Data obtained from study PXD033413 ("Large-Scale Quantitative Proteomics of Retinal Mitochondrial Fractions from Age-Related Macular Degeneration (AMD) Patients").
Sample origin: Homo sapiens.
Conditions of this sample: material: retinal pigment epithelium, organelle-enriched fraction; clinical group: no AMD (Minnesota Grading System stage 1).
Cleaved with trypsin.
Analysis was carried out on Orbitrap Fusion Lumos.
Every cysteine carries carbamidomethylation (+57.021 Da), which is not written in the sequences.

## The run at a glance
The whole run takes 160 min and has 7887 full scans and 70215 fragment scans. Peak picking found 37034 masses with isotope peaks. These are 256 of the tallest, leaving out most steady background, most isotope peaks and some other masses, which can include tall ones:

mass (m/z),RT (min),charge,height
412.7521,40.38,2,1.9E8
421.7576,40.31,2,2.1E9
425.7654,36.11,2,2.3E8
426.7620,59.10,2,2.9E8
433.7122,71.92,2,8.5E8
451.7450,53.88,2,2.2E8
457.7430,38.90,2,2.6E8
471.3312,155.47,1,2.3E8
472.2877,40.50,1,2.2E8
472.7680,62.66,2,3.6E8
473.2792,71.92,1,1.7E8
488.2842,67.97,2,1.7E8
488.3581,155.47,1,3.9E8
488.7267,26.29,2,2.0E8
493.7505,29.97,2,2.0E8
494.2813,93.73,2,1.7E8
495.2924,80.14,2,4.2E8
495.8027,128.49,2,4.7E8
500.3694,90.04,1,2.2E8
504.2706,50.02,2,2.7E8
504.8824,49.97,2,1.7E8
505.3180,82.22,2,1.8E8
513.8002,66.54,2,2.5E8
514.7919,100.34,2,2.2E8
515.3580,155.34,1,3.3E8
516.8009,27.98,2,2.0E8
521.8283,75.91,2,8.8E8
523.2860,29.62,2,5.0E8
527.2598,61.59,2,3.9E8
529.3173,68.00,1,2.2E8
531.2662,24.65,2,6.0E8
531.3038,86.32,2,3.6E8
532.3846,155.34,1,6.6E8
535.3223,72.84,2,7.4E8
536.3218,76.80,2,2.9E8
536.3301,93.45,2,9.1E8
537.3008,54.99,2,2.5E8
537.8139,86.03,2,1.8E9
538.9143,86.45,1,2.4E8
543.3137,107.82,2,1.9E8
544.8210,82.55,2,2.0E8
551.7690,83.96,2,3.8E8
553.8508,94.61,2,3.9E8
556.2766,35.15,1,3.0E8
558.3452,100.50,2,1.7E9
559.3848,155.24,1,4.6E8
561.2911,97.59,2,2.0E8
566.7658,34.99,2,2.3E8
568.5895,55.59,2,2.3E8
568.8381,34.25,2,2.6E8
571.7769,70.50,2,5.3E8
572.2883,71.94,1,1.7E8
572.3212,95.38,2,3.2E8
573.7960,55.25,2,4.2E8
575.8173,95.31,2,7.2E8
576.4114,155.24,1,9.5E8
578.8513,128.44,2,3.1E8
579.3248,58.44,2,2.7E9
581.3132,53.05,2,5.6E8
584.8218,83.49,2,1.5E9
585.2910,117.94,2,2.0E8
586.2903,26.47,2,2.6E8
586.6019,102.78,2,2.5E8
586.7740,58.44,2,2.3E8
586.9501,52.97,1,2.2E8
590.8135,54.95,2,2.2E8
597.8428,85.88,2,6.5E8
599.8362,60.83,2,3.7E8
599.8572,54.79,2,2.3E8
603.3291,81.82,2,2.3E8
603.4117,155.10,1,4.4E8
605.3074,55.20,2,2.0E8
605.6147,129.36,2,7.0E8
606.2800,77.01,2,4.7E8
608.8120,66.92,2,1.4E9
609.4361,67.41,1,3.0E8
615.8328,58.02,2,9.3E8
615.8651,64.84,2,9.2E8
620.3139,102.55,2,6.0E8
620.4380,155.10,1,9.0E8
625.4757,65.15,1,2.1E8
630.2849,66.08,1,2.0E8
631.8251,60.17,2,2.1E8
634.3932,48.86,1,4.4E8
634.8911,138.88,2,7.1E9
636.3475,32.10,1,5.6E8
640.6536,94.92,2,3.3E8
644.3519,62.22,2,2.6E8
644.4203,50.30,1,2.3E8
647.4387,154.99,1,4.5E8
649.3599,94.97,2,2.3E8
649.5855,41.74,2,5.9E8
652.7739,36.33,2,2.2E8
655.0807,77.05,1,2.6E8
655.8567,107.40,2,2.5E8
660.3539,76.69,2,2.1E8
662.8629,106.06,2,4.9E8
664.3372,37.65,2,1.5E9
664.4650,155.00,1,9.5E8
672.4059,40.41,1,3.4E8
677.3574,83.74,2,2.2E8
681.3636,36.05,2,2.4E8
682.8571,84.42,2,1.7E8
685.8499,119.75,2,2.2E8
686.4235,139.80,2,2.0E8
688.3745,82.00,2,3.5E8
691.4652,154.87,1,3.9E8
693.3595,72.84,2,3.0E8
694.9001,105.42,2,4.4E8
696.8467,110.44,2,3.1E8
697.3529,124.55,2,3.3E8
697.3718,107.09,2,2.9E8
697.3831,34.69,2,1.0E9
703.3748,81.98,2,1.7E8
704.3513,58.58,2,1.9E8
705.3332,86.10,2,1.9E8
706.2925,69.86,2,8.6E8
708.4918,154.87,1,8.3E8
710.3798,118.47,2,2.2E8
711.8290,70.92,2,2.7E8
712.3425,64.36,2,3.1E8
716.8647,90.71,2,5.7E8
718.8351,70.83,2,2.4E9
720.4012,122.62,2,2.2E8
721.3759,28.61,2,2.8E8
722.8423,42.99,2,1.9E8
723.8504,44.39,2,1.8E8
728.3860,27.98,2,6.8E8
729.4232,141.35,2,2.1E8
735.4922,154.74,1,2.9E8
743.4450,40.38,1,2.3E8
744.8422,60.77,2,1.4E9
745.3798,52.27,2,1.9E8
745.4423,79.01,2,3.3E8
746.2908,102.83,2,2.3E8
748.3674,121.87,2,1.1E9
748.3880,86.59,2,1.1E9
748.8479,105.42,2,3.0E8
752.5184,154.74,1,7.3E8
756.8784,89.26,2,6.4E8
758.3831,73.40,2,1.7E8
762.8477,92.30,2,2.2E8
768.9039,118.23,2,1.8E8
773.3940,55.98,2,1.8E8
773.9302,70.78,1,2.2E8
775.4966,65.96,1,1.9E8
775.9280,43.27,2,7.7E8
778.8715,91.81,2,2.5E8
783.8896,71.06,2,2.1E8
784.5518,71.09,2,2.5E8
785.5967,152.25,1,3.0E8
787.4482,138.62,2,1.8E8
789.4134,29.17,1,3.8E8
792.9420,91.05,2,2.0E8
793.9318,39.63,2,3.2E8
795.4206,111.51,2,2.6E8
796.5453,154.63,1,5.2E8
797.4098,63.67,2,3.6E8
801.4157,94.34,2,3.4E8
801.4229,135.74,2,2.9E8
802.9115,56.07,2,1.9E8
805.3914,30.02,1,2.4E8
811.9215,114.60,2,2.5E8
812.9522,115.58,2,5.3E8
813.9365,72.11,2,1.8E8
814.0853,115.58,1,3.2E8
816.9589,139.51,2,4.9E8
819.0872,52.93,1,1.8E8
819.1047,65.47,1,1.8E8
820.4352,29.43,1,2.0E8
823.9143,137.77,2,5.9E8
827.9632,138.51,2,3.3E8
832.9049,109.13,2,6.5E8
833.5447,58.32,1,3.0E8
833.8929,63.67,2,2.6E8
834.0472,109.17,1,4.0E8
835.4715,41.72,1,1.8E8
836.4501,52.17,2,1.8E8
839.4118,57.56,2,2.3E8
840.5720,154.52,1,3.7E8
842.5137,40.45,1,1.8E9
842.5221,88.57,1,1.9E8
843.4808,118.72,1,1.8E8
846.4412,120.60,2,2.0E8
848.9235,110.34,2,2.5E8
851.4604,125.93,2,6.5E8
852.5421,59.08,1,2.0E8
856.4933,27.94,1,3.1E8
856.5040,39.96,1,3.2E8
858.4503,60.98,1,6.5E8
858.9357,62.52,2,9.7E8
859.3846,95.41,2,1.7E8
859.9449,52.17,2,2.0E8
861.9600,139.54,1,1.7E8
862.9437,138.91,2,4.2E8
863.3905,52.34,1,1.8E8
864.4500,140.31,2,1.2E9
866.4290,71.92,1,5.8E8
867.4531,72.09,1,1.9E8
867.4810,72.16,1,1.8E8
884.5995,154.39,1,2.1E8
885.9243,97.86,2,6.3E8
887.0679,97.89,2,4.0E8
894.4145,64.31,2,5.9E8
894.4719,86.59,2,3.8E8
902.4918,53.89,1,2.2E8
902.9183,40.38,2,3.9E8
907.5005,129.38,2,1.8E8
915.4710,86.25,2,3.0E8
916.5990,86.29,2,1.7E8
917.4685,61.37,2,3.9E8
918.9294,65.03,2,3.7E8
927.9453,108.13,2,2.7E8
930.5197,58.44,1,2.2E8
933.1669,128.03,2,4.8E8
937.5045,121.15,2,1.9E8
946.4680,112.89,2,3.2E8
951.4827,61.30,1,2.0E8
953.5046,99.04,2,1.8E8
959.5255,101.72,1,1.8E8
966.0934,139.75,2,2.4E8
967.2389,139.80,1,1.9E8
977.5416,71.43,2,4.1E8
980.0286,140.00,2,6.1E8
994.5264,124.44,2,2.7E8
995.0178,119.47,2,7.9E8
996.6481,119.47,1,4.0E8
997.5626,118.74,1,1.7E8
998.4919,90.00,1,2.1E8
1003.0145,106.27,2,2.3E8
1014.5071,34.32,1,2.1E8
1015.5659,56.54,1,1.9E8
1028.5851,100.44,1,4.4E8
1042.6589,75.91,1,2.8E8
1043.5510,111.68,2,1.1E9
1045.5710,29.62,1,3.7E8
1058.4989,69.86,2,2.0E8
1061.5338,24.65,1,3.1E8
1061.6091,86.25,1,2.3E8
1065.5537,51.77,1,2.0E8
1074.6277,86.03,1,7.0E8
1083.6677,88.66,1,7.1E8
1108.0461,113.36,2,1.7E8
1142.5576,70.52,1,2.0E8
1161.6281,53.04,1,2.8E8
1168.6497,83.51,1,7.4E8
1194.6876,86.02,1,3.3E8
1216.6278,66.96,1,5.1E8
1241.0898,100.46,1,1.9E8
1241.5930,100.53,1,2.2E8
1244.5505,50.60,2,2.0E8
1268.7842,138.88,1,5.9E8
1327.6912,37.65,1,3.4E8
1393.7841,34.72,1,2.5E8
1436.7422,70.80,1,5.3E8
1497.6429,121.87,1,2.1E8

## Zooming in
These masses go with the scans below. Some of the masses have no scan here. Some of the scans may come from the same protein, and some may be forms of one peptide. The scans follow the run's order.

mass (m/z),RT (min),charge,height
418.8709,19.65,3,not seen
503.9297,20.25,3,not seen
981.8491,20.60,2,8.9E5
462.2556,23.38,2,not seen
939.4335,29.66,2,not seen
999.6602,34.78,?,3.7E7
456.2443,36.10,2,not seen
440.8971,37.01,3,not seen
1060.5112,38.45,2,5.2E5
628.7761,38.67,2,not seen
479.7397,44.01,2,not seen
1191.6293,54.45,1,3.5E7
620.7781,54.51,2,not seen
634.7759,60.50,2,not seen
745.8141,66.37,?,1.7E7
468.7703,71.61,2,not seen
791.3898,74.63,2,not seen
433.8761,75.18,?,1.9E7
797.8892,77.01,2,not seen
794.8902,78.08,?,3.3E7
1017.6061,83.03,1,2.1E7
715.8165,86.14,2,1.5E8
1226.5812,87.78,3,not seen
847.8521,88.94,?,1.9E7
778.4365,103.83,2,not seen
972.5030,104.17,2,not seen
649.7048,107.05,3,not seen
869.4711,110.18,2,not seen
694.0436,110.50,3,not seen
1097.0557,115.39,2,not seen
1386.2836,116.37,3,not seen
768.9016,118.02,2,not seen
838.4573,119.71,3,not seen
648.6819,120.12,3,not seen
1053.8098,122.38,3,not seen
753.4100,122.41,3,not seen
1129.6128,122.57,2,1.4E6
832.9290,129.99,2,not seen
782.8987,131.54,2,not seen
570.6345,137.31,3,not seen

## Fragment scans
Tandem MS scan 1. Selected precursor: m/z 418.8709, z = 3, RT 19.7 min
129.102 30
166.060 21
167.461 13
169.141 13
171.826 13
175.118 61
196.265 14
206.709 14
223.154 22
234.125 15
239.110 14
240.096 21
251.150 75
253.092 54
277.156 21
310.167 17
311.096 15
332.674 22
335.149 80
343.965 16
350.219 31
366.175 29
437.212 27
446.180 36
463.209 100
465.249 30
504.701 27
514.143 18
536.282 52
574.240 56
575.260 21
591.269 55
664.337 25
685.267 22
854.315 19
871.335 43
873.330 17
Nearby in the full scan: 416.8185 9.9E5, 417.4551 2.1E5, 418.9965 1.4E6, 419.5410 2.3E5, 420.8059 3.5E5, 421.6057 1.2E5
Call: VLHDAQQQCR, 99%
Source protein: 2-hydroxyacyl-CoA lyase 2 (ILVBL, A1L0T0)
Fragment ions:
| m/z | ion |
|---|---|
| 175.118 | y1 |
| 223.154 | LH-CO internal |
| 251.150 | LH internal |
| 253.092 | HD internal |
| 332.674 | b6^2 |
| 335.149 | y2 |
| 350.219 | b3 |
| 366.175 | LHD internal |
| 437.212 | LHDA internal |
| 446.180 | y3-NH3 |
| 463.209 | y3 |
| 465.249 | b4 |
| 536.282 | b5 |
| 574.240 | y4-NH3 |
| 591.269 | y4 |
| 664.337 | b6 |

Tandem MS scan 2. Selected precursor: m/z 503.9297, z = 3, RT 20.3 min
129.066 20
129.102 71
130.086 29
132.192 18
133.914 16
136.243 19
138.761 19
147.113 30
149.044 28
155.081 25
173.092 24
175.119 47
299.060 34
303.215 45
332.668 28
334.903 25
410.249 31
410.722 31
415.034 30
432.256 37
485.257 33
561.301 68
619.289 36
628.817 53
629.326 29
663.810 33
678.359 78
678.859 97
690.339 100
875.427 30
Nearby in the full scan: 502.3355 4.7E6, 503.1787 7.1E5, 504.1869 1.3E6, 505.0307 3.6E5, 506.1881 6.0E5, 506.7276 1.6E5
Call: GPVRPQNAEEEKR, 99%
Source protein: Zinc transporter SLC39A7 (SLC39A7, Q92504)
Fragment ions:
| m/z | ion |
|---|---|
| 155.081 | b2 |
| 175.119 | y1 |
| 303.215 | y2 |
| 410.249 | b4 |
| 410.722 | b8^2 |
| 432.256 | y3 |
| 561.301 | y4 |
| 628.817 | y10^2 |
| 678.359 | y11^2 |
| 678.859 | y11^2 13C |
| 690.339 | y5 |
| 875.427 | y7 |

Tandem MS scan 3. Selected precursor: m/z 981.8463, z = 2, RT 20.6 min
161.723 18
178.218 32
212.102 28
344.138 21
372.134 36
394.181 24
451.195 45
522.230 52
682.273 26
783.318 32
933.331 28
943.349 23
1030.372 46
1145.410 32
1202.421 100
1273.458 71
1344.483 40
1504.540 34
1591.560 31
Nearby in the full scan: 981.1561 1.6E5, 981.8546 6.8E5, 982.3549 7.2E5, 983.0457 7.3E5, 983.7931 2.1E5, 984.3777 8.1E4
Call: PNCSCAAGDSCTCAGSCK, 99%
Source protein: Metallothionein-2 (MT2A, P02795)
Fragment ions:
| m/z | ion |
|---|---|
| 212.102 | b2 |
| 344.138 | a3 |
| 372.134 | b3 |
| 394.181 | y3 |
| 451.195 | y4 |
| 522.230 | y5 |
| 682.273 | y6 |
| 783.318 | y7 |
| 933.331 | b9 |
| 943.349 | y8 |
| 1030.372 | y9 |
| 1145.410 | y10 |
| 1202.421 | y11 |
| 1273.458 | y12 |
| 1344.483 | y13 |
| 1504.540 | y14 |
| 1591.560 | y15 |

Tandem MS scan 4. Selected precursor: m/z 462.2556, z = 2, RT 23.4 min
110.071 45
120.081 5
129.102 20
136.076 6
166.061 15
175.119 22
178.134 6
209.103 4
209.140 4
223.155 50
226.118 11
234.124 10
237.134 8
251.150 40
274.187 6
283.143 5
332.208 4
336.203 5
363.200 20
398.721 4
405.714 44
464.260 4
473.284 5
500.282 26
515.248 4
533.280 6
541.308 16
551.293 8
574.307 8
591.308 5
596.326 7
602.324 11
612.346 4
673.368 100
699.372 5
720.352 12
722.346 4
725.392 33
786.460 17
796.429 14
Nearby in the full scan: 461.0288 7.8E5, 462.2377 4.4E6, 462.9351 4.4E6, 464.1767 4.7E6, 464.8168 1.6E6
Call: IHAENAIR, 99%
Source protein: Charged multivesicular body protein 1b (CHMP1B, Q7LBR1)
Fragment ions:
| m/z | ion |
|---|---|
| 110.071 | immonium H |
| 175.119 | y1 |
| 209.103 | HA internal |
| 223.155 | a2 |
| 226.118 | b4^2 |
| 251.150 | b2 |
| 283.143 | b5^2 |
| 405.714 | y7^2 |
| 473.284 | y4 |
| 602.324 | y5 |
| 673.368 | y6 |

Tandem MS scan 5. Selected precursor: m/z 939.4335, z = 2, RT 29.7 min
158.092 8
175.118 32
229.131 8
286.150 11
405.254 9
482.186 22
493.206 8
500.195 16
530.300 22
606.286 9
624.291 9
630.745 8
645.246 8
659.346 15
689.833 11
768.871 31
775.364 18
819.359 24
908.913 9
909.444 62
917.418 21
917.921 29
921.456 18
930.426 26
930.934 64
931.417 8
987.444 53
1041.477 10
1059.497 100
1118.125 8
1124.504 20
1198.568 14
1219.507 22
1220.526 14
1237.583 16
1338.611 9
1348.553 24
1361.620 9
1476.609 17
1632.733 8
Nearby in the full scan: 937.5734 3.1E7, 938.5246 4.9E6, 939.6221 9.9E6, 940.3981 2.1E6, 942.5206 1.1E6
Call: [Gln->pyro-Glu]-QTEGTYRPSSEEQVGAR, 99%
Source protein: Protein crumbs homolog 3 (CRB3, Q9BUF7)
Fragment ions:
| m/z | ion |
|---|---|
| 158.092 | y1-NH3 |
| 175.118 | y1 |
| 229.131 | y2-NH3 |
| 286.150 | y3-NH3 |
| 482.186 | b5-H2O |
| 500.195 | b5 |
| 530.300 | y5 |
| 645.246 | b6-H2O |
| 659.346 | y6 |
| 689.833 | y12^2 |
| 768.871 | y14^2 |
| 819.359 | b7 |
| 930.426 | prec-H2O^2 |
| 1041.477 | y10-H2O |
| 1059.497 | y10 |
| 1198.568 | y11-NH3 |
| 1219.507 | b11 |
| 1348.553 | b12 |
| 1476.609 | b13 |

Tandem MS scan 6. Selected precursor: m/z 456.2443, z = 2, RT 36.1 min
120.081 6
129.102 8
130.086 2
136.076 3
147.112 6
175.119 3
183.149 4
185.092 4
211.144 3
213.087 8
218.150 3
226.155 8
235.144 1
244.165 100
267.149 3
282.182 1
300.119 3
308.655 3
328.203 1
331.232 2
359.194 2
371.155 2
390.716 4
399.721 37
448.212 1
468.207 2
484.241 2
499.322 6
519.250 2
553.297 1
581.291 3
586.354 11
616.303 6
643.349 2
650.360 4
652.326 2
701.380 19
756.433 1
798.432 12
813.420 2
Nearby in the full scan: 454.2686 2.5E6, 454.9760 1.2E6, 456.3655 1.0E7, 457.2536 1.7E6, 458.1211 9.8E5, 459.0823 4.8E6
Call: EPKEPSPK, 95%
Source protein: MYND-type zinc finger-containing chromatin reader ZMYND8 (ZMYND8, Q9ULU4)
Fragment ions:
| m/z | ion |
|---|---|
| 129.102 | y1-H2O |
| 130.086 | y1-NH3 |
| 147.112 | y1 |
| 226.155 | y2-H2O |
| 244.165 | y2 |
| 484.241 | b4 |
| 553.297 | a5 |
| 581.291 | b5 |
Likely co-fragmented peptide: LPDSPALAK, charge 2, m/z 456.26; its peaks: b2 211.144, y2 218.150, y3 331.232, y5 499.322, y6 586.354, y7 701.380, y8 798.432

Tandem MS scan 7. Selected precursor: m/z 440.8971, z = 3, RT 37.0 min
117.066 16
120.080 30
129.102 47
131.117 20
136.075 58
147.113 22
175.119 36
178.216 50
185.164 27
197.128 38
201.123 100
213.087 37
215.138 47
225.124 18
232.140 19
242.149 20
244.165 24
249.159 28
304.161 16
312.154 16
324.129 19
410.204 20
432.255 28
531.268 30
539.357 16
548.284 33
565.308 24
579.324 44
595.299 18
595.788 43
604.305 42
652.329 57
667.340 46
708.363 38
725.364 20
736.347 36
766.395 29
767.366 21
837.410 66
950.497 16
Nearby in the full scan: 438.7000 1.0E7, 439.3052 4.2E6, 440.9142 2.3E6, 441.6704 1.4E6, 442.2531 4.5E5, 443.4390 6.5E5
Call: LQEIEEFKER, 99%
Source protein: Protein PET100 homolog, mitochondrial (PET100, P0DJ07)
Fragment ions:
| m/z | ion |
|---|---|
| 120.080 | immonium F |
| 175.119 | y1 |
| 225.124 | b2-NH3 |
| 242.149 | b2 |
| 304.161 | y2 |
| 410.204 | y6-H2O^2 |
| 432.255 | y3 |
| 531.268 | y8-H2O^2 |
| 579.324 | y4 |
| 595.788 | y9-NH3^2 |
| 604.305 | y9^2 |
| 708.363 | y5 |
| 837.410 | y6 |
| 950.497 | y7 |

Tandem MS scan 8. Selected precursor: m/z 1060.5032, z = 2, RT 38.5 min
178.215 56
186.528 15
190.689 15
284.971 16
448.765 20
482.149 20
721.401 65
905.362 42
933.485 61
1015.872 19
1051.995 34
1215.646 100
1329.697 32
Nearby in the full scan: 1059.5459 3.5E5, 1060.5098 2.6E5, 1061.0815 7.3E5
Call: [Gln->pyro-Glu]-QDGESYKNPGKPDGVNYIR, 60%
Source protein: Junctional adhesion molecule C (JAM3, Q9BX67), if the peptide is right
Fragment ions:
| m/z | ion |
|---|---|
| 482.149 | b5-H2O |
| 721.401 | y6 |
| 905.362 | b8 |
| 933.485 | y8 |
| 1051.995 | prec-NH3^2 |
| 1215.646 | y11 |
| 1329.697 | y12 |

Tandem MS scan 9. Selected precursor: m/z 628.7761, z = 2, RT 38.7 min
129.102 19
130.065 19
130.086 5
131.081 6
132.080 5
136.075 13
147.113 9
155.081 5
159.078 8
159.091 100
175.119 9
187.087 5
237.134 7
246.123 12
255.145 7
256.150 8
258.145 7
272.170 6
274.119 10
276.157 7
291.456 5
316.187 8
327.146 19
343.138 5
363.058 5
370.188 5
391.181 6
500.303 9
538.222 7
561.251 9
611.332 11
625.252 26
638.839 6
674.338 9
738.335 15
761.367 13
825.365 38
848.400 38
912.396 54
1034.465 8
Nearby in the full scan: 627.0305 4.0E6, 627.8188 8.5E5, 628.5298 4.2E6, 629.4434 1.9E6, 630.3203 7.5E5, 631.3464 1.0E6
Call: ASWSSLSM[Oxidation]DEK, 99%
Source protein: Cytochrome c oxidase subunit 4 isoform 1, mitochondrial (COX4I1, P13073)
Fragment ions:
| m/z | ion |
|---|---|
| 129.102 | y1-H2O |
| 130.086 | y1-NH3 |
| 131.081 | a2 |
| 147.113 | y1 |
| 159.078 | b2 |
| 159.091 | immonium W |
| 246.123 | SW-CO internal |
| 258.145 | y2-H2O |
| 274.119 | SW internal |
| 276.157 | y2 |
| 327.146 | b3-H2O |
| 391.181 | y3 |
| 538.222 | y4 |
| 561.251 | y5-CH4SO |
| 625.252 | y5 |
| 674.338 | y6-CH4SO |
| 738.335 | y6 |
| 761.367 | y7-CH4SO |
| 825.365 | y7 |
| 848.400 | y8-CH4SO |
| 912.396 | y8 |

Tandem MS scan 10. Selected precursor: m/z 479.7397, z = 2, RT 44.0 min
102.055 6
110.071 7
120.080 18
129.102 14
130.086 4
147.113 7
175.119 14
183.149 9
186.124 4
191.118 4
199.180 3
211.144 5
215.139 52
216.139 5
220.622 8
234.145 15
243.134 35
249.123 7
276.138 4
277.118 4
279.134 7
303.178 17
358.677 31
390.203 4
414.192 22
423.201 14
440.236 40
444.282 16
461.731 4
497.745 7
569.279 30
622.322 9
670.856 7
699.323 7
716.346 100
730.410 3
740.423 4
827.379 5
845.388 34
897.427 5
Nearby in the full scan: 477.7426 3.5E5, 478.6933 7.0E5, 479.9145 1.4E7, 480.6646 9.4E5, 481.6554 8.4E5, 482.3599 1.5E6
Call: LEFEHQR, 99%
Source protein: Neutral alpha-glucosidase AB (GANAB, Q14697)
Fragment ions:
| m/z | ion |
|---|---|
| 102.055 | immonium E |
| 110.071 | immonium H |
| 120.080 | immonium F |
| 175.119 | y1 |
| 215.139 | a2 |
| 243.134 | b2 |
| 249.123 | EF-CO internal |
| 276.138 | y4-H2O^2 |
| 277.118 | EF internal |
| 303.178 | y2 |
| 358.677 | y5^2 |
| 390.203 | b3 |
| 414.192 | y6-H2O^2 |
| 423.201 | y6^2 |
| 440.236 | y3 |
| 569.279 | y4 |
| 699.323 | y5-NH3 |
| 716.346 | y5 |
| 827.379 | y6-H2O |
| 845.388 | y6 |

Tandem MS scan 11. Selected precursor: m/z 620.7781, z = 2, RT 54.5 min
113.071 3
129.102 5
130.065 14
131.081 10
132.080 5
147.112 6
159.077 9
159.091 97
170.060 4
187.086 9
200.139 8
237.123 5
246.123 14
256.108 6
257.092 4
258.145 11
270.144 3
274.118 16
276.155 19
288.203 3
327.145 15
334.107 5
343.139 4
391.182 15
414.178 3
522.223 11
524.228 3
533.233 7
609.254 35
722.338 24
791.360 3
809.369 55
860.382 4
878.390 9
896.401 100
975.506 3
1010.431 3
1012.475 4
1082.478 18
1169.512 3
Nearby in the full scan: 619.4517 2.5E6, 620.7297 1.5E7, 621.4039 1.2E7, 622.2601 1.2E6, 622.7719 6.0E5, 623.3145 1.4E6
Compared with scan 9, this peptide measures about 16.00 Da lighter. The peaks in common include scan 9's b2, y1, y2 and y3. Moved by the same mass: that scan's y4 to 522.223, y5 to 609.254, y6 to 722.338, y7 to 809.369, y8 to 896.401.
Call: ASWSSLSMDEK, 99%
Source protein: Cytochrome c oxidase subunit 4 isoform 1, mitochondrial (COX4I1, P13073)
Fragment ions:
| m/z | ion |
|---|---|
| 129.102 | y1-H2O |
| 131.081 | a2 |
| 147.112 | y1 |
| 159.077 | b2 |
| 159.091 | immonium W |
| 246.123 | SW-CO internal |
| 256.108 | SW-H2O internal |
| 258.145 | y2-H2O |
| 274.118 | SW internal |
| 276.155 | y2 |
| 327.145 | b3-H2O |
| 334.107 | SMD internal |
| 391.182 | y3 |
| 414.178 | b4-H2O |
| 522.223 | y4 |
| 533.233 | y9-NH3^2 |
| 609.254 | y5 |
| 722.338 | y6 |
| 791.360 | y7-H2O |
| 809.369 | y7 |
| 878.390 | y8-H2O |
| 896.401 | y8 |
| 1082.478 | y9 |
| 1169.512 | y10 |

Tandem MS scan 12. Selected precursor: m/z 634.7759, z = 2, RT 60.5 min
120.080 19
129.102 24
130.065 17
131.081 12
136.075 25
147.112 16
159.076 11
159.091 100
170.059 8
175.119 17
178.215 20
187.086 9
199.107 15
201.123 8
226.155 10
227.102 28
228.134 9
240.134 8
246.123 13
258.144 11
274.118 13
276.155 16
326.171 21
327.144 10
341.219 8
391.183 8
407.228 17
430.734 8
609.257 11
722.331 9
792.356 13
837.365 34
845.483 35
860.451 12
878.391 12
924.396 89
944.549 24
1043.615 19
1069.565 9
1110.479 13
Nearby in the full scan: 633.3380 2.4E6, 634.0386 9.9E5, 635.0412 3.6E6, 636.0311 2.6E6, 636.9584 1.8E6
Against scan 11, the neutral mass is about 28.00 Da heavier. The peaks in common include that scan's b2, y1, y2, y3, y5 and y6. Shifted by that mass: scan 11's y7 to 837.365, y8 to 924.396, y9 to 1110.479.
Call: ASWSS[Formyl]LSMDEK, 85%
Source protein: Cytochrome c oxidase subunit 4 isoform 1, mitochondrial (COX4I1, P13073)
Fragment ions:
| m/z | ion |
|---|---|
| 129.102 | y1-H2O |
| 131.081 | a2 |
| 147.112 | y1 |
| 159.076 | b2 |
| 159.091 | immonium W |
| 201.123 | LS internal |
| 246.123 | SW-CO internal |
| 258.144 | y2-H2O |
| 274.118 | SW internal |
| 276.155 | y2 |
| 327.144 | b3-H2O |
| 391.183 | y3 |
| 609.257 | y5 |
| 722.331 | y6 |
| 837.365 | y7 |
| 924.396 | y8 |
| 1110.479 | y9 |

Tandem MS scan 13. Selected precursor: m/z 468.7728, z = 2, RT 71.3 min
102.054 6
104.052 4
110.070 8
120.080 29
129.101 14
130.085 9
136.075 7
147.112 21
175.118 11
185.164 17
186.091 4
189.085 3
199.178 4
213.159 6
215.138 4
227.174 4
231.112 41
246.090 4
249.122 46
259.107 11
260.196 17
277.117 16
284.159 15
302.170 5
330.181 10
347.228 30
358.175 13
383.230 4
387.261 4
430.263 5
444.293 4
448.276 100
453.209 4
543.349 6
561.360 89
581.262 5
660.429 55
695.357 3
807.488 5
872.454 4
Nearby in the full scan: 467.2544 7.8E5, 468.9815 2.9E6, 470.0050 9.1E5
Call: EFVITSLK, 99%
Source protein: Endoplasmic reticulum transmembrane helix translocase (ATP13A1, Q9HD20)
Fragment ions:
| m/z | ion |
|---|---|
| 102.054 | a1 |
| 120.080 | immonium F |
| 129.101 | y1-H2O |
| 130.085 | y1-NH3 |
| 147.112 | y1 |
| 185.164 | VI-CO internal |
| 189.085 | TS internal |
| 213.159 | VI internal |
| 215.138 | IT internal |
| 249.122 | a2 |
| 259.107 | b2-H2O |
| 260.196 | y2 |
| 277.117 | b2 |
| 284.159 | ITS-H2O internal |
| 302.170 | ITS internal |
| 347.228 | y3 |
| 358.175 | b3-H2O |
| 430.263 | y4-H2O |
| 448.276 | y4 |
| 543.349 | y5-H2O |
| 561.360 | y5 |
| 660.429 | y6 |
| 807.488 | y7 |

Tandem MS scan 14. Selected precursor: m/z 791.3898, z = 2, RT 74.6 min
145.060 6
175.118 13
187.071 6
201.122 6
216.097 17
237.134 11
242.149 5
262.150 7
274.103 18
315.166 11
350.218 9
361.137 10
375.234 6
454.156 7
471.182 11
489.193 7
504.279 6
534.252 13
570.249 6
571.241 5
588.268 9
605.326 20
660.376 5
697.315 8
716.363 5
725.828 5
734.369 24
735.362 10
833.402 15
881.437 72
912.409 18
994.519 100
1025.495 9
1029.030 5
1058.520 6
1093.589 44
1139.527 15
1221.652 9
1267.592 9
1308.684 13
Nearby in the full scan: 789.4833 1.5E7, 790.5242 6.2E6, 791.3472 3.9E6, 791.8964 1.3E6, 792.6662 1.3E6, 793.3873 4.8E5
Call: SGESQVLFETEISR, 99%
Source protein: Heat shock 70 kDa protein 13 (HSPA13, P48723)
Fragment ions:
| m/z | ion |
|---|---|
| 145.060 | b2 |
| 175.118 | y1 |
| 187.071 | GE internal |
| 201.122 | IS internal |
| 216.097 | SQ internal |
| 262.150 | y2 |
| 274.103 | b3 |
| 315.166 | SQV internal |
| 361.137 | b4 |
| 375.234 | y3 |
| 471.182 | b5-H2O |
| 489.193 | b5 |
| 504.279 | y4 |
| 570.249 | b6-H2O |
| 571.241 | b6-NH3 |
| 588.268 | b6 |
| 605.326 | y5 |
| 716.363 | y6-H2O |
| 734.369 | y6 |
| 881.437 | y7 |
| 994.519 | y8 |
| 1093.589 | y9 |
| 1221.652 | y10 |
| 1308.684 | y11 |

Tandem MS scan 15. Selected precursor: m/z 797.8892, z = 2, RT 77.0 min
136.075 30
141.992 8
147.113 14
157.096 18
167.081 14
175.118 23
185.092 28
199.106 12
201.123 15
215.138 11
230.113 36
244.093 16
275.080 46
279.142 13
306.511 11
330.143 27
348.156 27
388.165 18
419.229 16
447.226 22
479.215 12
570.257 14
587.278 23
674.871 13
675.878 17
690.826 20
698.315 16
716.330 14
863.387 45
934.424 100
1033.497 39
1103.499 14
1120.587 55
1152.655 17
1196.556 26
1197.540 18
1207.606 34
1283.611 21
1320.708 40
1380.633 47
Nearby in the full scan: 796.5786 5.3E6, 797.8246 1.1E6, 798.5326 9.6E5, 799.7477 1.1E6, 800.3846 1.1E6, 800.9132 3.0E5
Call: ITPSYVAFT[Formyl]PEGER, 90%
Source protein: Endoplasmic reticulum chaperone BiP (HSPA5, P11021)
Fragment ions:
| m/z | ion |
|---|---|
| 136.075 | immonium Y |
| 157.096 | PS-CO internal |
| 167.081 | PS-H2O internal |
| 175.118 | y1 |
| 185.092 | PS internal |
| 199.106 | TP internal |
| 215.138 | b2 |
| 330.143 | PSY-H2O internal |
| 348.156 | PSY internal |
| 447.226 | PSYV internal |
| 570.257 | y5-NH3 |
| 587.278 | y5 |
| 690.826 | y12^2 |
| 698.315 | y6-H2O |
| 716.330 | y6 |
| 863.387 | y7 |
| 934.424 | y8 |
| 1033.497 | y9 |
| 1196.556 | y10 |
| 1380.633 | y12 |

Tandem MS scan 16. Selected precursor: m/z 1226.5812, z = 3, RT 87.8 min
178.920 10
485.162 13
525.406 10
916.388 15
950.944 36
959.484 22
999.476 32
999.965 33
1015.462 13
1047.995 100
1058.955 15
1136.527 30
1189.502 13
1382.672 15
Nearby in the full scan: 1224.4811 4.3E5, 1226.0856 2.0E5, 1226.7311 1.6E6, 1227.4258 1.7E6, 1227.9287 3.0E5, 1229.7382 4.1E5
Call: AIDQETEEVQQQLAPPPPGHSAFAPEFQQTDSGK, 60%
Source protein: Apolipoprotein A-V (APOA5, Q6Q788), if the peptide is right
Fragment ions:
| m/z | ion |
|---|---|
| 916.388 | b8 |
| 950.944 | y18^2 |
| 999.476 | y19^2 |
| 1015.462 | b9 |
| 1047.995 | y20^2 |
| 1136.527 | y10 |

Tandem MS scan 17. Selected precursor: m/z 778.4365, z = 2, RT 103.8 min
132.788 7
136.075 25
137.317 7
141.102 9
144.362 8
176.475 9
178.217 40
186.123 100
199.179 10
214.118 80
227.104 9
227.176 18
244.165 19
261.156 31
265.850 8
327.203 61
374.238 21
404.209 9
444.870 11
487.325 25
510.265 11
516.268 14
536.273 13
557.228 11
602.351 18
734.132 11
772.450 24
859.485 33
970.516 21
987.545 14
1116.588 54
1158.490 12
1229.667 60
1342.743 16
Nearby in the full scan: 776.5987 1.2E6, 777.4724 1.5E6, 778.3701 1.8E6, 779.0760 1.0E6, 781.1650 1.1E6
Call: NVLLEQSGIDILNK, 99%
Source protein: F-actin-uncapping protein LRRC16A (CARMIL1, Q5VZK9)
Fragment ions:
| m/z | ion |
|---|---|
| 186.123 | a2 |
| 199.179 | LL-CO internal |
| 214.118 | b2 |
| 227.176 | LL internal |
| 261.156 | y2 |
| 327.203 | b3 |
| 374.238 | y3 |
| 487.325 | y4 |
| 602.351 | y5 |
| 772.450 | y7 |
| 859.485 | y8 |
| 970.516 | y9-NH3 |
| 987.545 | y9 |
| 1116.588 | y10 |
| 1229.667 | y11 |
| 1342.743 | y12 |

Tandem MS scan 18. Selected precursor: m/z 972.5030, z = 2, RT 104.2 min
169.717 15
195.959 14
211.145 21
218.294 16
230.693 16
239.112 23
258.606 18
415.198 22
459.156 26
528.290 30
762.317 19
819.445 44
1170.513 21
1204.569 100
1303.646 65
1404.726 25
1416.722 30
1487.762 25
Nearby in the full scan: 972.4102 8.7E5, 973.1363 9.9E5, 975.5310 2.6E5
Call: IPVM[Oxidation]ALVGNDAGWTQISR, 90%
Source protein: 2-hydroxyacyl-CoA lyase 2 (ILVBL, A1L0T0)
Fragment ions:
| m/z | ion |
|---|---|
| 211.145 | b2 |
| 528.290 | b5 |
| 1204.569 | y11 |
| 1303.646 | y12 |
| 1416.722 | y13 |
| 1487.762 | y14 |

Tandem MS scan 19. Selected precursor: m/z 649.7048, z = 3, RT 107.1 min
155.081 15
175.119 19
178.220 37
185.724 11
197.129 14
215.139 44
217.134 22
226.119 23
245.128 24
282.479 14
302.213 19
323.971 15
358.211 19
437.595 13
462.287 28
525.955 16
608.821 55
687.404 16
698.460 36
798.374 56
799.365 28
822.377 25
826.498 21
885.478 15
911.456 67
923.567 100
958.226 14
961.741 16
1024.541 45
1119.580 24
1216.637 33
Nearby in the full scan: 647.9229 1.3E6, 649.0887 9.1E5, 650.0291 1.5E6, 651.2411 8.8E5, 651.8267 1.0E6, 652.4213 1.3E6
Call: SPRPTGSDLLPGAPILSLR, 90%
Source protein: Serine/threonine-protein kinase 11-interacting protein (STK11IP, Q8N1F8)
Fragment ions:
| m/z | ion |
|---|---|
| 155.081 | PG internal |
| 175.119 | y1 |
| 226.119 | PGA internal |
| 358.211 | y3-NH3 |
| 462.287 | y9^2 |
| 698.460 | y6 |
| 798.374 | b8 |
| 911.456 | b9 |
| 923.567 | y9 |
| 1024.541 | b10 |

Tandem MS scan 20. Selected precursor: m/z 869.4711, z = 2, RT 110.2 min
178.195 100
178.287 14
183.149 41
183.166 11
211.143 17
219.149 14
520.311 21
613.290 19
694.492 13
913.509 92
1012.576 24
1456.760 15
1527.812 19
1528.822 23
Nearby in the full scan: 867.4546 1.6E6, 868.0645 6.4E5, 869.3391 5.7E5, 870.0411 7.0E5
Call: PIASDEIVPGDIVSIGR, 90%
Source protein: Endoplasmic reticulum transmembrane helix translocase (ATP13A1, Q9HD20)
Fragment ions:
| m/z | ion |
|---|---|
| 183.149 | a2 |
| 211.143 | b2 |
| 913.509 | y9 |
| 1012.576 | y10 |
| 1456.760 | y14 |

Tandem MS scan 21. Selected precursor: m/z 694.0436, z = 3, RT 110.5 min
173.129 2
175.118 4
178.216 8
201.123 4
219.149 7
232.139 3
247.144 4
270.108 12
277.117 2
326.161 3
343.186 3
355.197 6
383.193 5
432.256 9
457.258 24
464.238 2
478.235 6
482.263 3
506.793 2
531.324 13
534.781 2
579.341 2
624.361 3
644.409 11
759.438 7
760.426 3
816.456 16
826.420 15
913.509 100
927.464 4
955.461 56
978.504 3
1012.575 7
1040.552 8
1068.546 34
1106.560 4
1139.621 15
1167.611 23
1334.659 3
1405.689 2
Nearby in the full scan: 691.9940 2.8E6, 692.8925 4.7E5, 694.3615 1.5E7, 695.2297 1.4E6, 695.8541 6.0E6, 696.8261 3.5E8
Call: WRPIASDEIVPGDIVSIGR, 99%
Source protein: Endoplasmic reticulum transmembrane helix translocase (ATP13A1, Q9HD20)
Fragment ions:
| m/z | ion |
|---|---|
| 173.129 | SI-CO internal |
| 175.118 | y1 |
| 201.123 | SI internal |
| 232.139 | y2 |
| 270.108 | PGD internal |
| 326.161 | b2-NH3 |
| 343.186 | b2 |
| 383.193 | PGDI internal |
| 432.256 | y4 |
| 457.258 | y9^2 |
| 478.235 | b8^2 |
| 482.263 | PGDIV internal |
| 506.793 | y10^2 |
| 531.324 | y5 |
| 534.781 | b9^2 |
| 624.361 | b5 |
| 644.409 | y6 |
| 759.438 | y7 |
| 816.456 | y8 |
| 826.420 | b7 |
| 913.509 | y9 |
| 927.464 | a8 |
| 955.461 | b8 |
| 1012.575 | y10 |
| 1040.552 | a9 |
| 1068.546 | b9 |
| 1139.621 | a10 |
| 1167.611 | b10 |

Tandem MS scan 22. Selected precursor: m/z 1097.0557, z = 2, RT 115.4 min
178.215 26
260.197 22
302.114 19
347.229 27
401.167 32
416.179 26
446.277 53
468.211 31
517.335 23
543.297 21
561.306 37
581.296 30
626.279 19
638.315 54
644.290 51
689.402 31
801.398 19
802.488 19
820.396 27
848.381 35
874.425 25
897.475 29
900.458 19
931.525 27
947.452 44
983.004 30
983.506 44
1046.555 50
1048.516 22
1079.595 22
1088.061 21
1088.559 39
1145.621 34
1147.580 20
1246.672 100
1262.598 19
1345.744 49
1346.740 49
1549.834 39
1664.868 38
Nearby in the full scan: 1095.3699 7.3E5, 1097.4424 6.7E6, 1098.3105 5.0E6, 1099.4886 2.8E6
Call: IDGDKDGFVTVDELKDWIK, 99%
Source protein: Calumenin (CALU, O43852)
Fragment ions:
| m/z | ion |
|---|---|
| 260.197 | y2 |
| 302.114 | DW internal |
| 401.167 | b4 |
| 416.179 | DGDK internal |
| 446.277 | y3 |
| 543.297 | y4-H2O |
| 561.306 | y4 |
| 626.279 | b6-H2O |
| 644.290 | b6 |
| 689.402 | y5 |
| 802.488 | y6 |
| 848.381 | b8 |
| 874.425 | b16^2 |
| 931.525 | y7 |
| 947.452 | b9 |
| 983.004 | y17^2 |
| 983.506 | y17^2 13C |
| 1046.555 | y8 |
| 1088.061 | prec-H2O^2 |
| 1088.559 | prec-NH3^2 |
| 1145.621 | y9 |
| 1147.580 | b11 |
| 1246.672 | y10 |
| 1262.598 | b12 |
| 1345.744 | y11 |
| 1346.740 | y11 13C |
| 1549.834 | y13 |
| 1664.868 | y14 |

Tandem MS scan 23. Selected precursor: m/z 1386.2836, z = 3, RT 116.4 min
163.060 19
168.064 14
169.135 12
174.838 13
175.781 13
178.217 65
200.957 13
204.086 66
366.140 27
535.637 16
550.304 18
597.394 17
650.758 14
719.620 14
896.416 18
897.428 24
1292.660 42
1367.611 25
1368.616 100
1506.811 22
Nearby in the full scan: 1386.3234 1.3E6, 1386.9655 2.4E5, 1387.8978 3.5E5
Call: unknown

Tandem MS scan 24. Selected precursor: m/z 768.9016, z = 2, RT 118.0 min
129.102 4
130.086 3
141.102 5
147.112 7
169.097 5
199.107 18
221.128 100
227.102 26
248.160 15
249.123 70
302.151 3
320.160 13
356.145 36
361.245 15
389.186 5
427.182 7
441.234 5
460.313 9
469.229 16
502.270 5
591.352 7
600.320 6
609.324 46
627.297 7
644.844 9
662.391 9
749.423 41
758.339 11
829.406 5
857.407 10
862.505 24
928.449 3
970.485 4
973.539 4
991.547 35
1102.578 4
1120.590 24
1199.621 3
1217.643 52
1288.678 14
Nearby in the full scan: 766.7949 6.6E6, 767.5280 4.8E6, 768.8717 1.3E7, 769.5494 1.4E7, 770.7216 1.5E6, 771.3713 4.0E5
Call: TFAPEEISAMVLTK, 99%
Source protein: Endoplasmic reticulum chaperone BiP (HSPA5, P11021)
Fragment ions:
| m/z | ion |
|---|---|
| 129.102 | y1-H2O |
| 130.086 | y1-NH3 |
| 141.102 | AP-CO internal |
| 147.112 | y1 |
| 169.097 | AP internal |
| 199.107 | PE-CO internal |
| 221.128 | a2 |
| 227.102 | PE internal |
| 248.160 | y2 |
| 249.123 | b2 |
| 302.151 | b3-H2O |
| 320.160 | b3 |
| 356.145 | PEE internal |
| 361.245 | y3 |
| 389.186 | SAMV internal |
| 427.182 | APEE internal |
| 460.313 | y4 |
| 469.229 | PEEI internal |
| 591.352 | y5 |
| 600.320 | y11-H2O^2 |
| 609.324 | y11^2 |
| 627.297 | PEEISA internal |
| 644.844 | y12^2 |
| 662.391 | y6 |
| 749.423 | y7 |
| 857.407 | b8-H2O |
| 862.505 | y8 |
| 928.449 | b9-H2O |
| 973.539 | y9-H2O |
| 991.547 | y9 |
| 1102.578 | y10-H2O |
| 1120.590 | y10 |
| 1199.621 | y11-H2O |
| 1217.643 | y11 |
| 1288.678 | y12 |

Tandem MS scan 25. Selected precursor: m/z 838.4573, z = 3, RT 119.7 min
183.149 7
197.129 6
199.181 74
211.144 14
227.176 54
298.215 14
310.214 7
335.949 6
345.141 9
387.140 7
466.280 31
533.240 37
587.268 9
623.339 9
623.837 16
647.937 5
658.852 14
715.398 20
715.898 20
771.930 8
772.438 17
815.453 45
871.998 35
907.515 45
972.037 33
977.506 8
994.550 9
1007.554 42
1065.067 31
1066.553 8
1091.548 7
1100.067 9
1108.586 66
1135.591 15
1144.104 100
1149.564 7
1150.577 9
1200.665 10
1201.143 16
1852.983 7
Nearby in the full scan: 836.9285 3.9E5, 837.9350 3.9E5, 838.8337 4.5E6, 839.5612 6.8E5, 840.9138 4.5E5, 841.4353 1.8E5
Call: LLASDAEALSLLAHNPFAGRPPPR, 99%
Source protein: Lipase maturation factor 1 (LMF1, Q96S06)
Fragment ions:
| m/z | ion |
|---|---|
| 199.181 | a2 |
| 227.176 | b2 |
| 298.215 | b3 |
| 345.141 | ASDA internal |
| 466.280 | y4 |
| 623.339 | y11^2 |
| 658.852 | y12^2 |
| 715.398 | y13^2 |
| 715.898 | y13^2 13C |
| 771.930 | y14^2 |
| 815.453 | y15^2 |
| 871.998 | y16^2 |
| 907.515 | y17^2 |
| 972.037 | y18^2 |
| 994.550 | y9 |
| 1007.554 | y19^2 |
| 1065.067 | y20^2 |
| 1100.067 | y21-NH3^2 |
| 1108.586 | y10 |
| 1135.591 | y22-NH3^2 |
| 1144.104 | y22^2 |
| 1200.665 | y23^2 |

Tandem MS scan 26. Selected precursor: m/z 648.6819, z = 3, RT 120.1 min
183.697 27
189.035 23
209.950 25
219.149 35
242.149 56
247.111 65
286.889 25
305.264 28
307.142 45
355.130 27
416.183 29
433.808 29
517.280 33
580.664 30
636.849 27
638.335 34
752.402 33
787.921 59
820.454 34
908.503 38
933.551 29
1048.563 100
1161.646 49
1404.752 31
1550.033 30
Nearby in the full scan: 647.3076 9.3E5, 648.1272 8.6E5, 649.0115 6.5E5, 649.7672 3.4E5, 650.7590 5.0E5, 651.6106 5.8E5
Call: GALQAVDQLS[Formyl]LFRPLCK, 85%
Source protein: 2-hydroxyacyl-CoA lyase 2 (ILVBL, A1L0T0)
Fragment ions:
| m/z | ion |
|---|---|
| 242.149 | b3 |
| 307.142 | y2 |
| 517.280 | y4 |
| 636.849 | y10-NH3^2 |
| 752.402 | y12^2 |
| 787.921 | y13^2 |
| 820.454 | y6 |
| 908.503 | y15^2 |
| 933.551 | y7 |
| 1048.563 | y8 |
| 1161.646 | y9 |
| 1404.752 | y11 |

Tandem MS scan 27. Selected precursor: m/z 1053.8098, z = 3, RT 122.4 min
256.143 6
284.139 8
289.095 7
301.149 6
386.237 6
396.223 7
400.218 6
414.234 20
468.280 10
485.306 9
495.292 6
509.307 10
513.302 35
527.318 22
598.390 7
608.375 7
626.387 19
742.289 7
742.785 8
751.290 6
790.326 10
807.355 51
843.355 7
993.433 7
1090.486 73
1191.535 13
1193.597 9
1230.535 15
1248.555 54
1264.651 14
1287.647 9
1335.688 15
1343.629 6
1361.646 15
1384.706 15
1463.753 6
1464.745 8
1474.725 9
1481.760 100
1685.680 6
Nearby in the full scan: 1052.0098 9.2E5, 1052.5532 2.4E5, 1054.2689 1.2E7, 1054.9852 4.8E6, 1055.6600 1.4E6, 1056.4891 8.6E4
Call: SVCQEAEHQCQSGLALLGTPWPFNCNR, 90%
Source protein: Membrane frizzled-related protein (MFRP, Q9BY79)
Fragment ions:
| m/z | ion |
|---|---|
| 256.143 | PW-CO internal |
| 284.139 | PW internal |
| 289.095 | CQ internal |
| 742.289 | b13-H2O^2 |
| 742.785 | b13-NH3^2 |
| 751.290 | b13^2 |
| 790.326 | y6-NH3 |
| 807.355 | y6 |
| 843.355 | b15^2 |
| 993.433 | y7 |
| 1090.486 | y8 |
| 1191.535 | y9 |
| 1230.535 | y10-H2O |
| 1248.555 | y10 |
| 1343.629 | y11-H2O |
| 1361.646 | y11 |
| 1474.725 | y12 |
Likely co-fragmented peptide: VTGAALIPPPGGTSLTSLGQAAQ, charge 2, m/z 1054.07; its peaks: b5 400.218, b6 513.302, b7 626.387, y14 1287.647, y15 1384.706, y16 1481.760

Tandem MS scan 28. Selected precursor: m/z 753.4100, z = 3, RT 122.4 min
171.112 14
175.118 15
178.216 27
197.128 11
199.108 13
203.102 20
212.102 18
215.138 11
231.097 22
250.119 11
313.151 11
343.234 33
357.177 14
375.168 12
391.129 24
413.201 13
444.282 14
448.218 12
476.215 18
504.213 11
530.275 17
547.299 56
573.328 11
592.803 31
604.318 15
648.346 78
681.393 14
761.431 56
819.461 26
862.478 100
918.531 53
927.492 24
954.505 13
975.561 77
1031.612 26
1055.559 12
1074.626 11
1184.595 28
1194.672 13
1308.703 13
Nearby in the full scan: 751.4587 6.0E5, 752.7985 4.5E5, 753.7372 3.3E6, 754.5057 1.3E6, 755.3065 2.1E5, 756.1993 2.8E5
Call: TECIKPVVQEVLTITPFQR, 99%
Source protein: Complement component C6 (C6, P13671)
Fragment ions:
| m/z | ion |
|---|---|
| 171.112 | TP-CO internal |
| 175.118 | y1 |
| 197.128 | PV internal |
| 199.108 | TP internal |
| 203.102 | a2 |
| 215.138 | LT internal |
| 231.097 | b2 |
| 357.177 | VQE internal |
| 391.129 | b3 |
| 476.215 | a4 |
| 504.213 | b4 |
| 530.275 | y4-NH3 |
| 547.299 | y4 |
| 592.803 | b10^2 |
| 648.346 | y5 |
| 761.431 | y6 |
| 862.478 | y7 |
| 927.492 | b8 |
| 975.561 | y8 |
| 1055.559 | b9 |
| 1074.626 | y9 |
| 1184.595 | b10 |

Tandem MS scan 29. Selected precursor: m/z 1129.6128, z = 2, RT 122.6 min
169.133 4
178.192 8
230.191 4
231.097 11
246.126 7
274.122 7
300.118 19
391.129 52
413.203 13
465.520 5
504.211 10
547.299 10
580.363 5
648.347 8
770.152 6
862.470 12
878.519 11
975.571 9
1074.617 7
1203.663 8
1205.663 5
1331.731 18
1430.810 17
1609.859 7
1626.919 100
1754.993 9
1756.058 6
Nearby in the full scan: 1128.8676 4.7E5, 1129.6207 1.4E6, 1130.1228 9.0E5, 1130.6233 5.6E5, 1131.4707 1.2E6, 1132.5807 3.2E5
The same neutral mass as scan 28, at another charge and at about the same time. Recurring here: that scan's b2, b3, b4, y4, y5, y7, y8 and y9.
Call: TECIKPVVQEVLTITPFQR, 99%
Source protein: Complement component C6 (C6, P13671)
Fragment ions:
| m/z | ion |
|---|---|
| 231.097 | b2 |
| 246.126 | CI-CO internal |
| 274.122 | CI internal |
| 391.129 | b3 |
| 504.211 | b4 |
| 547.299 | y4 |
| 648.347 | y5 |
| 862.470 | y7 |
| 975.571 | y8 |
| 1074.617 | y9 |
| 1203.663 | y10 |
| 1331.731 | y11 |
| 1430.810 | y12 |
| 1626.919 | y14 |
| 1754.993 | y15 |

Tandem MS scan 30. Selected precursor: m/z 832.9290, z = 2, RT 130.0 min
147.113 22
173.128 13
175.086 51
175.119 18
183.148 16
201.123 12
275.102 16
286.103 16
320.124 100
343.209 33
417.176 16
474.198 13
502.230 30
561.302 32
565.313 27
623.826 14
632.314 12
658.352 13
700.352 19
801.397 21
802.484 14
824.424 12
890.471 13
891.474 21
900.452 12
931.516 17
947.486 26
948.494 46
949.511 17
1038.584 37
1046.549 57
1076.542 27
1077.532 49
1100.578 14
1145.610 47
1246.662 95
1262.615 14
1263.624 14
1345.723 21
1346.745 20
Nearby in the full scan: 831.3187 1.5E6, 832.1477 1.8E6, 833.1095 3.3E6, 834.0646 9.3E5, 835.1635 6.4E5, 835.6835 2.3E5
Relative to scan 22, this peptide measures about 528.25 Da lighter. The peaks in common include scan 22's y4, y6, y7, y8, y9, y10 and y11. Shifted by that mass: scan 22's b8 to 320.124 (b3 here).
Call: DGFVTVDELKDWIK, 99%
Source protein: Calumenin (CALU, O43852)
Fragment ions:
| m/z | ion |
|---|---|
| 147.113 | y1 |
| 173.128 | VT-CO internal |
| 201.123 | VT internal |
| 320.124 | b3 |
| 502.230 | b5-H2O |
| 561.302 | y4 |
| 623.826 | y10^2 |
| 802.484 | y6 |
| 824.424 | prec-NH3^2 |
| 931.516 | y7 |
| 1046.549 | y8 |
| 1145.610 | y9 |
| 1246.662 | y10 |
| 1345.723 | y11 |

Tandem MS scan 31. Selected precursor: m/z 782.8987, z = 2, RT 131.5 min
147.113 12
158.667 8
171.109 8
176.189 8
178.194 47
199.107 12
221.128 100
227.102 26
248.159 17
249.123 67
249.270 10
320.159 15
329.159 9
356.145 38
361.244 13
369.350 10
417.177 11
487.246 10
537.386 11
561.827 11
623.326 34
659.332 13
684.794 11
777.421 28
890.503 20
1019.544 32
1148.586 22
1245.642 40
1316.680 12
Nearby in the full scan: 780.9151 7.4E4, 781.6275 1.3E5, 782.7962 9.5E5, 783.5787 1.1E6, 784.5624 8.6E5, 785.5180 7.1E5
Compared with scan 24, this peptide measures about 27.99 Da heavier. Shared peaks include that scan's b2, b3, y1, y2 and y3. Moved by the same mass: that scan's y7 to 777.421, y8 to 890.503, y9 to 1019.544, y10 to 1148.586, y11 to 1245.642.
Call: TFAPEEIS[Formyl]AMVLTK, 85%
Source protein: Endoplasmic reticulum chaperone BiP (HSPA5, P11021)
Fragment ions:
| m/z | ion |
|---|---|
| 147.113 | y1 |
| 199.107 | PE-CO internal |
| 221.128 | a2 |
| 227.102 | PE internal |
| 248.159 | y2 |
| 249.123 | b2 |
| 320.159 | b3 |
| 356.145 | PEE internal |
| 361.244 | y3 |
| 417.177 | S[Formyl]AMV internal |
| 623.326 | y11^2 |
| 777.421 | y7 |
| 890.503 | y8 |
| 1019.544 | y9 |
| 1148.586 | y10 |
| 1245.642 | y11 |
| 1316.680 | y12 |

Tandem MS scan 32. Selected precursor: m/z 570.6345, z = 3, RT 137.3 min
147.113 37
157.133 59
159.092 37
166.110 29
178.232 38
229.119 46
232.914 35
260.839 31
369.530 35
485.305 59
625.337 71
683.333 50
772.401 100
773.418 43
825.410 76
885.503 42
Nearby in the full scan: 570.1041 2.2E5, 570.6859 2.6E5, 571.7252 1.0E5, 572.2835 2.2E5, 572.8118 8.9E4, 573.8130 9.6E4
Call: KNDPLDAAIFYLAMK, 90%
Source protein: DmX-like protein 1 (DMXL1, Q9Y485)
Fragment ions:
| m/z | ion |
|---|---|
| 147.113 | y1 |
| 229.119 | LD internal |
| 625.337 | y5 |
| 683.333 | b6 |
| 772.401 | y6 |
| 825.410 | b8 |
| 885.503 | y7 |

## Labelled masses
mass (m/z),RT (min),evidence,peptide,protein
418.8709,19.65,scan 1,VLHDAQQQCR,ILVBL
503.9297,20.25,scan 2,GPVRPQNAEEEKR,SLC39A7
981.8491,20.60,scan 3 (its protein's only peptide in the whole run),PNCSCAAGDSCTCAGSCK,MT2A (rests on one peptide)
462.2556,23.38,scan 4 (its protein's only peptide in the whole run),IHAENAIR,CHMP1B (rests on one peptide)
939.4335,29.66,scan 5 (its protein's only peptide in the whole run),[Gln->pyro-Glu]-QTEGTYRPSSEEQVGAR,CRB3 (rests on one peptide)
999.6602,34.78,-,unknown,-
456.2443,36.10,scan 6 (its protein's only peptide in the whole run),EPKEPSPK,ZMYND8 (rests on one peptide)
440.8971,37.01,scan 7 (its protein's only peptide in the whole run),LQEIEEFKER,PET100 (rests on one peptide)
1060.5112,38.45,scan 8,[Gln->pyro-Glu]-QDGESYKNPGKPDGVNYIR (uncertain),"JAM3, if the peptide is right"
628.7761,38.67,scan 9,ASWSSLSM[Oxidation]DEK,COX4I1
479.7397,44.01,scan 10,LEFEHQR,GANAB
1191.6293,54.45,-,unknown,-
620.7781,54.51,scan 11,ASWSSLSMDEK,COX4I1
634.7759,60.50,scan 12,ASWSS[Formyl]LSMDEK,COX4I1
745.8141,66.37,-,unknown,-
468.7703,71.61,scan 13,EFVITSLK,ATP13A1
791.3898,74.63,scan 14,SGESQVLFETEISR,HSPA13
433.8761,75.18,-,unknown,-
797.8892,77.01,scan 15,ITPSYVAFT[Formyl]PEGER,HSPA5
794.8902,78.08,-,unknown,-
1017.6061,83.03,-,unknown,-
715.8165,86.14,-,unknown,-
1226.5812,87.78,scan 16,AIDQETEEVQQQLAPPPPGHSAFAPEFQQTDSGK (uncertain),"APOA5, if the peptide is right"
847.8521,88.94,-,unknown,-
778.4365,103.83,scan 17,NVLLEQSGIDILNK,CARMIL1
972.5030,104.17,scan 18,IPVM[Oxidation]ALVGNDAGWTQISR,ILVBL
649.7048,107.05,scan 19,SPRPTGSDLLPGAPILSLR,STK11IP
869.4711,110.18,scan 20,PIASDEIVPGDIVSIGR,ATP13A1
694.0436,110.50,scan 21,WRPIASDEIVPGDIVSIGR,ATP13A1
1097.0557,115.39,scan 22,IDGDKDGFVTVDELKDWIK,CALU
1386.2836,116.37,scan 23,unknown,-
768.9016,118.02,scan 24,TFAPEEISAMVLTK,HSPA5
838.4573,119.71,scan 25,LLASDAEALSLLAHNPFAGRPPPR,LMF1
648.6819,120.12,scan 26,GALQAVDQLS[Formyl]LFRPLCK,ILVBL
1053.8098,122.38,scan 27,SVCQEAEHQCQSGLALLGTPWPFNCNR,MFRP
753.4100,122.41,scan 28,TECIKPVVQEVLTITPFQR,C6
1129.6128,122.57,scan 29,TECIKPVVQEVLTITPFQR,C6
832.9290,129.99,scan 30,DGFVTVDELKDWIK,CALU
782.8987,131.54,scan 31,TFAPEEIS[Formyl]AMVLTK,HSPA5
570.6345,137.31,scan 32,KNDPLDAAIFYLAMK,DMXL1

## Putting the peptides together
- Scans 1, 18 and 26: 3 peptides of 2-hydroxyacyl-CoA lyase 2 (ILVBL, A1L0T0). These scans cover residues 158-174, 539-556 and 600-609 of its 632 residues.
- Scans 13, 20 and 21: 3 peptides of Endoplasmic reticulum transmembrane helix translocase (ATP13A1, Q9HD20). These scans cover residues 309-327 and 846-853 of its 1204 residues.
- Scans 15, 24 and 31: 2 peptides of Endoplasmic reticulum chaperone BiP (HSPA5, P11021). These scans cover residues 61-74 and 139-152 of its 654 residues.
- Scans 22 and 30: 2 peptides of Calumenin (CALU, O43852). These scans cover residues 80-98 of its 315 residues.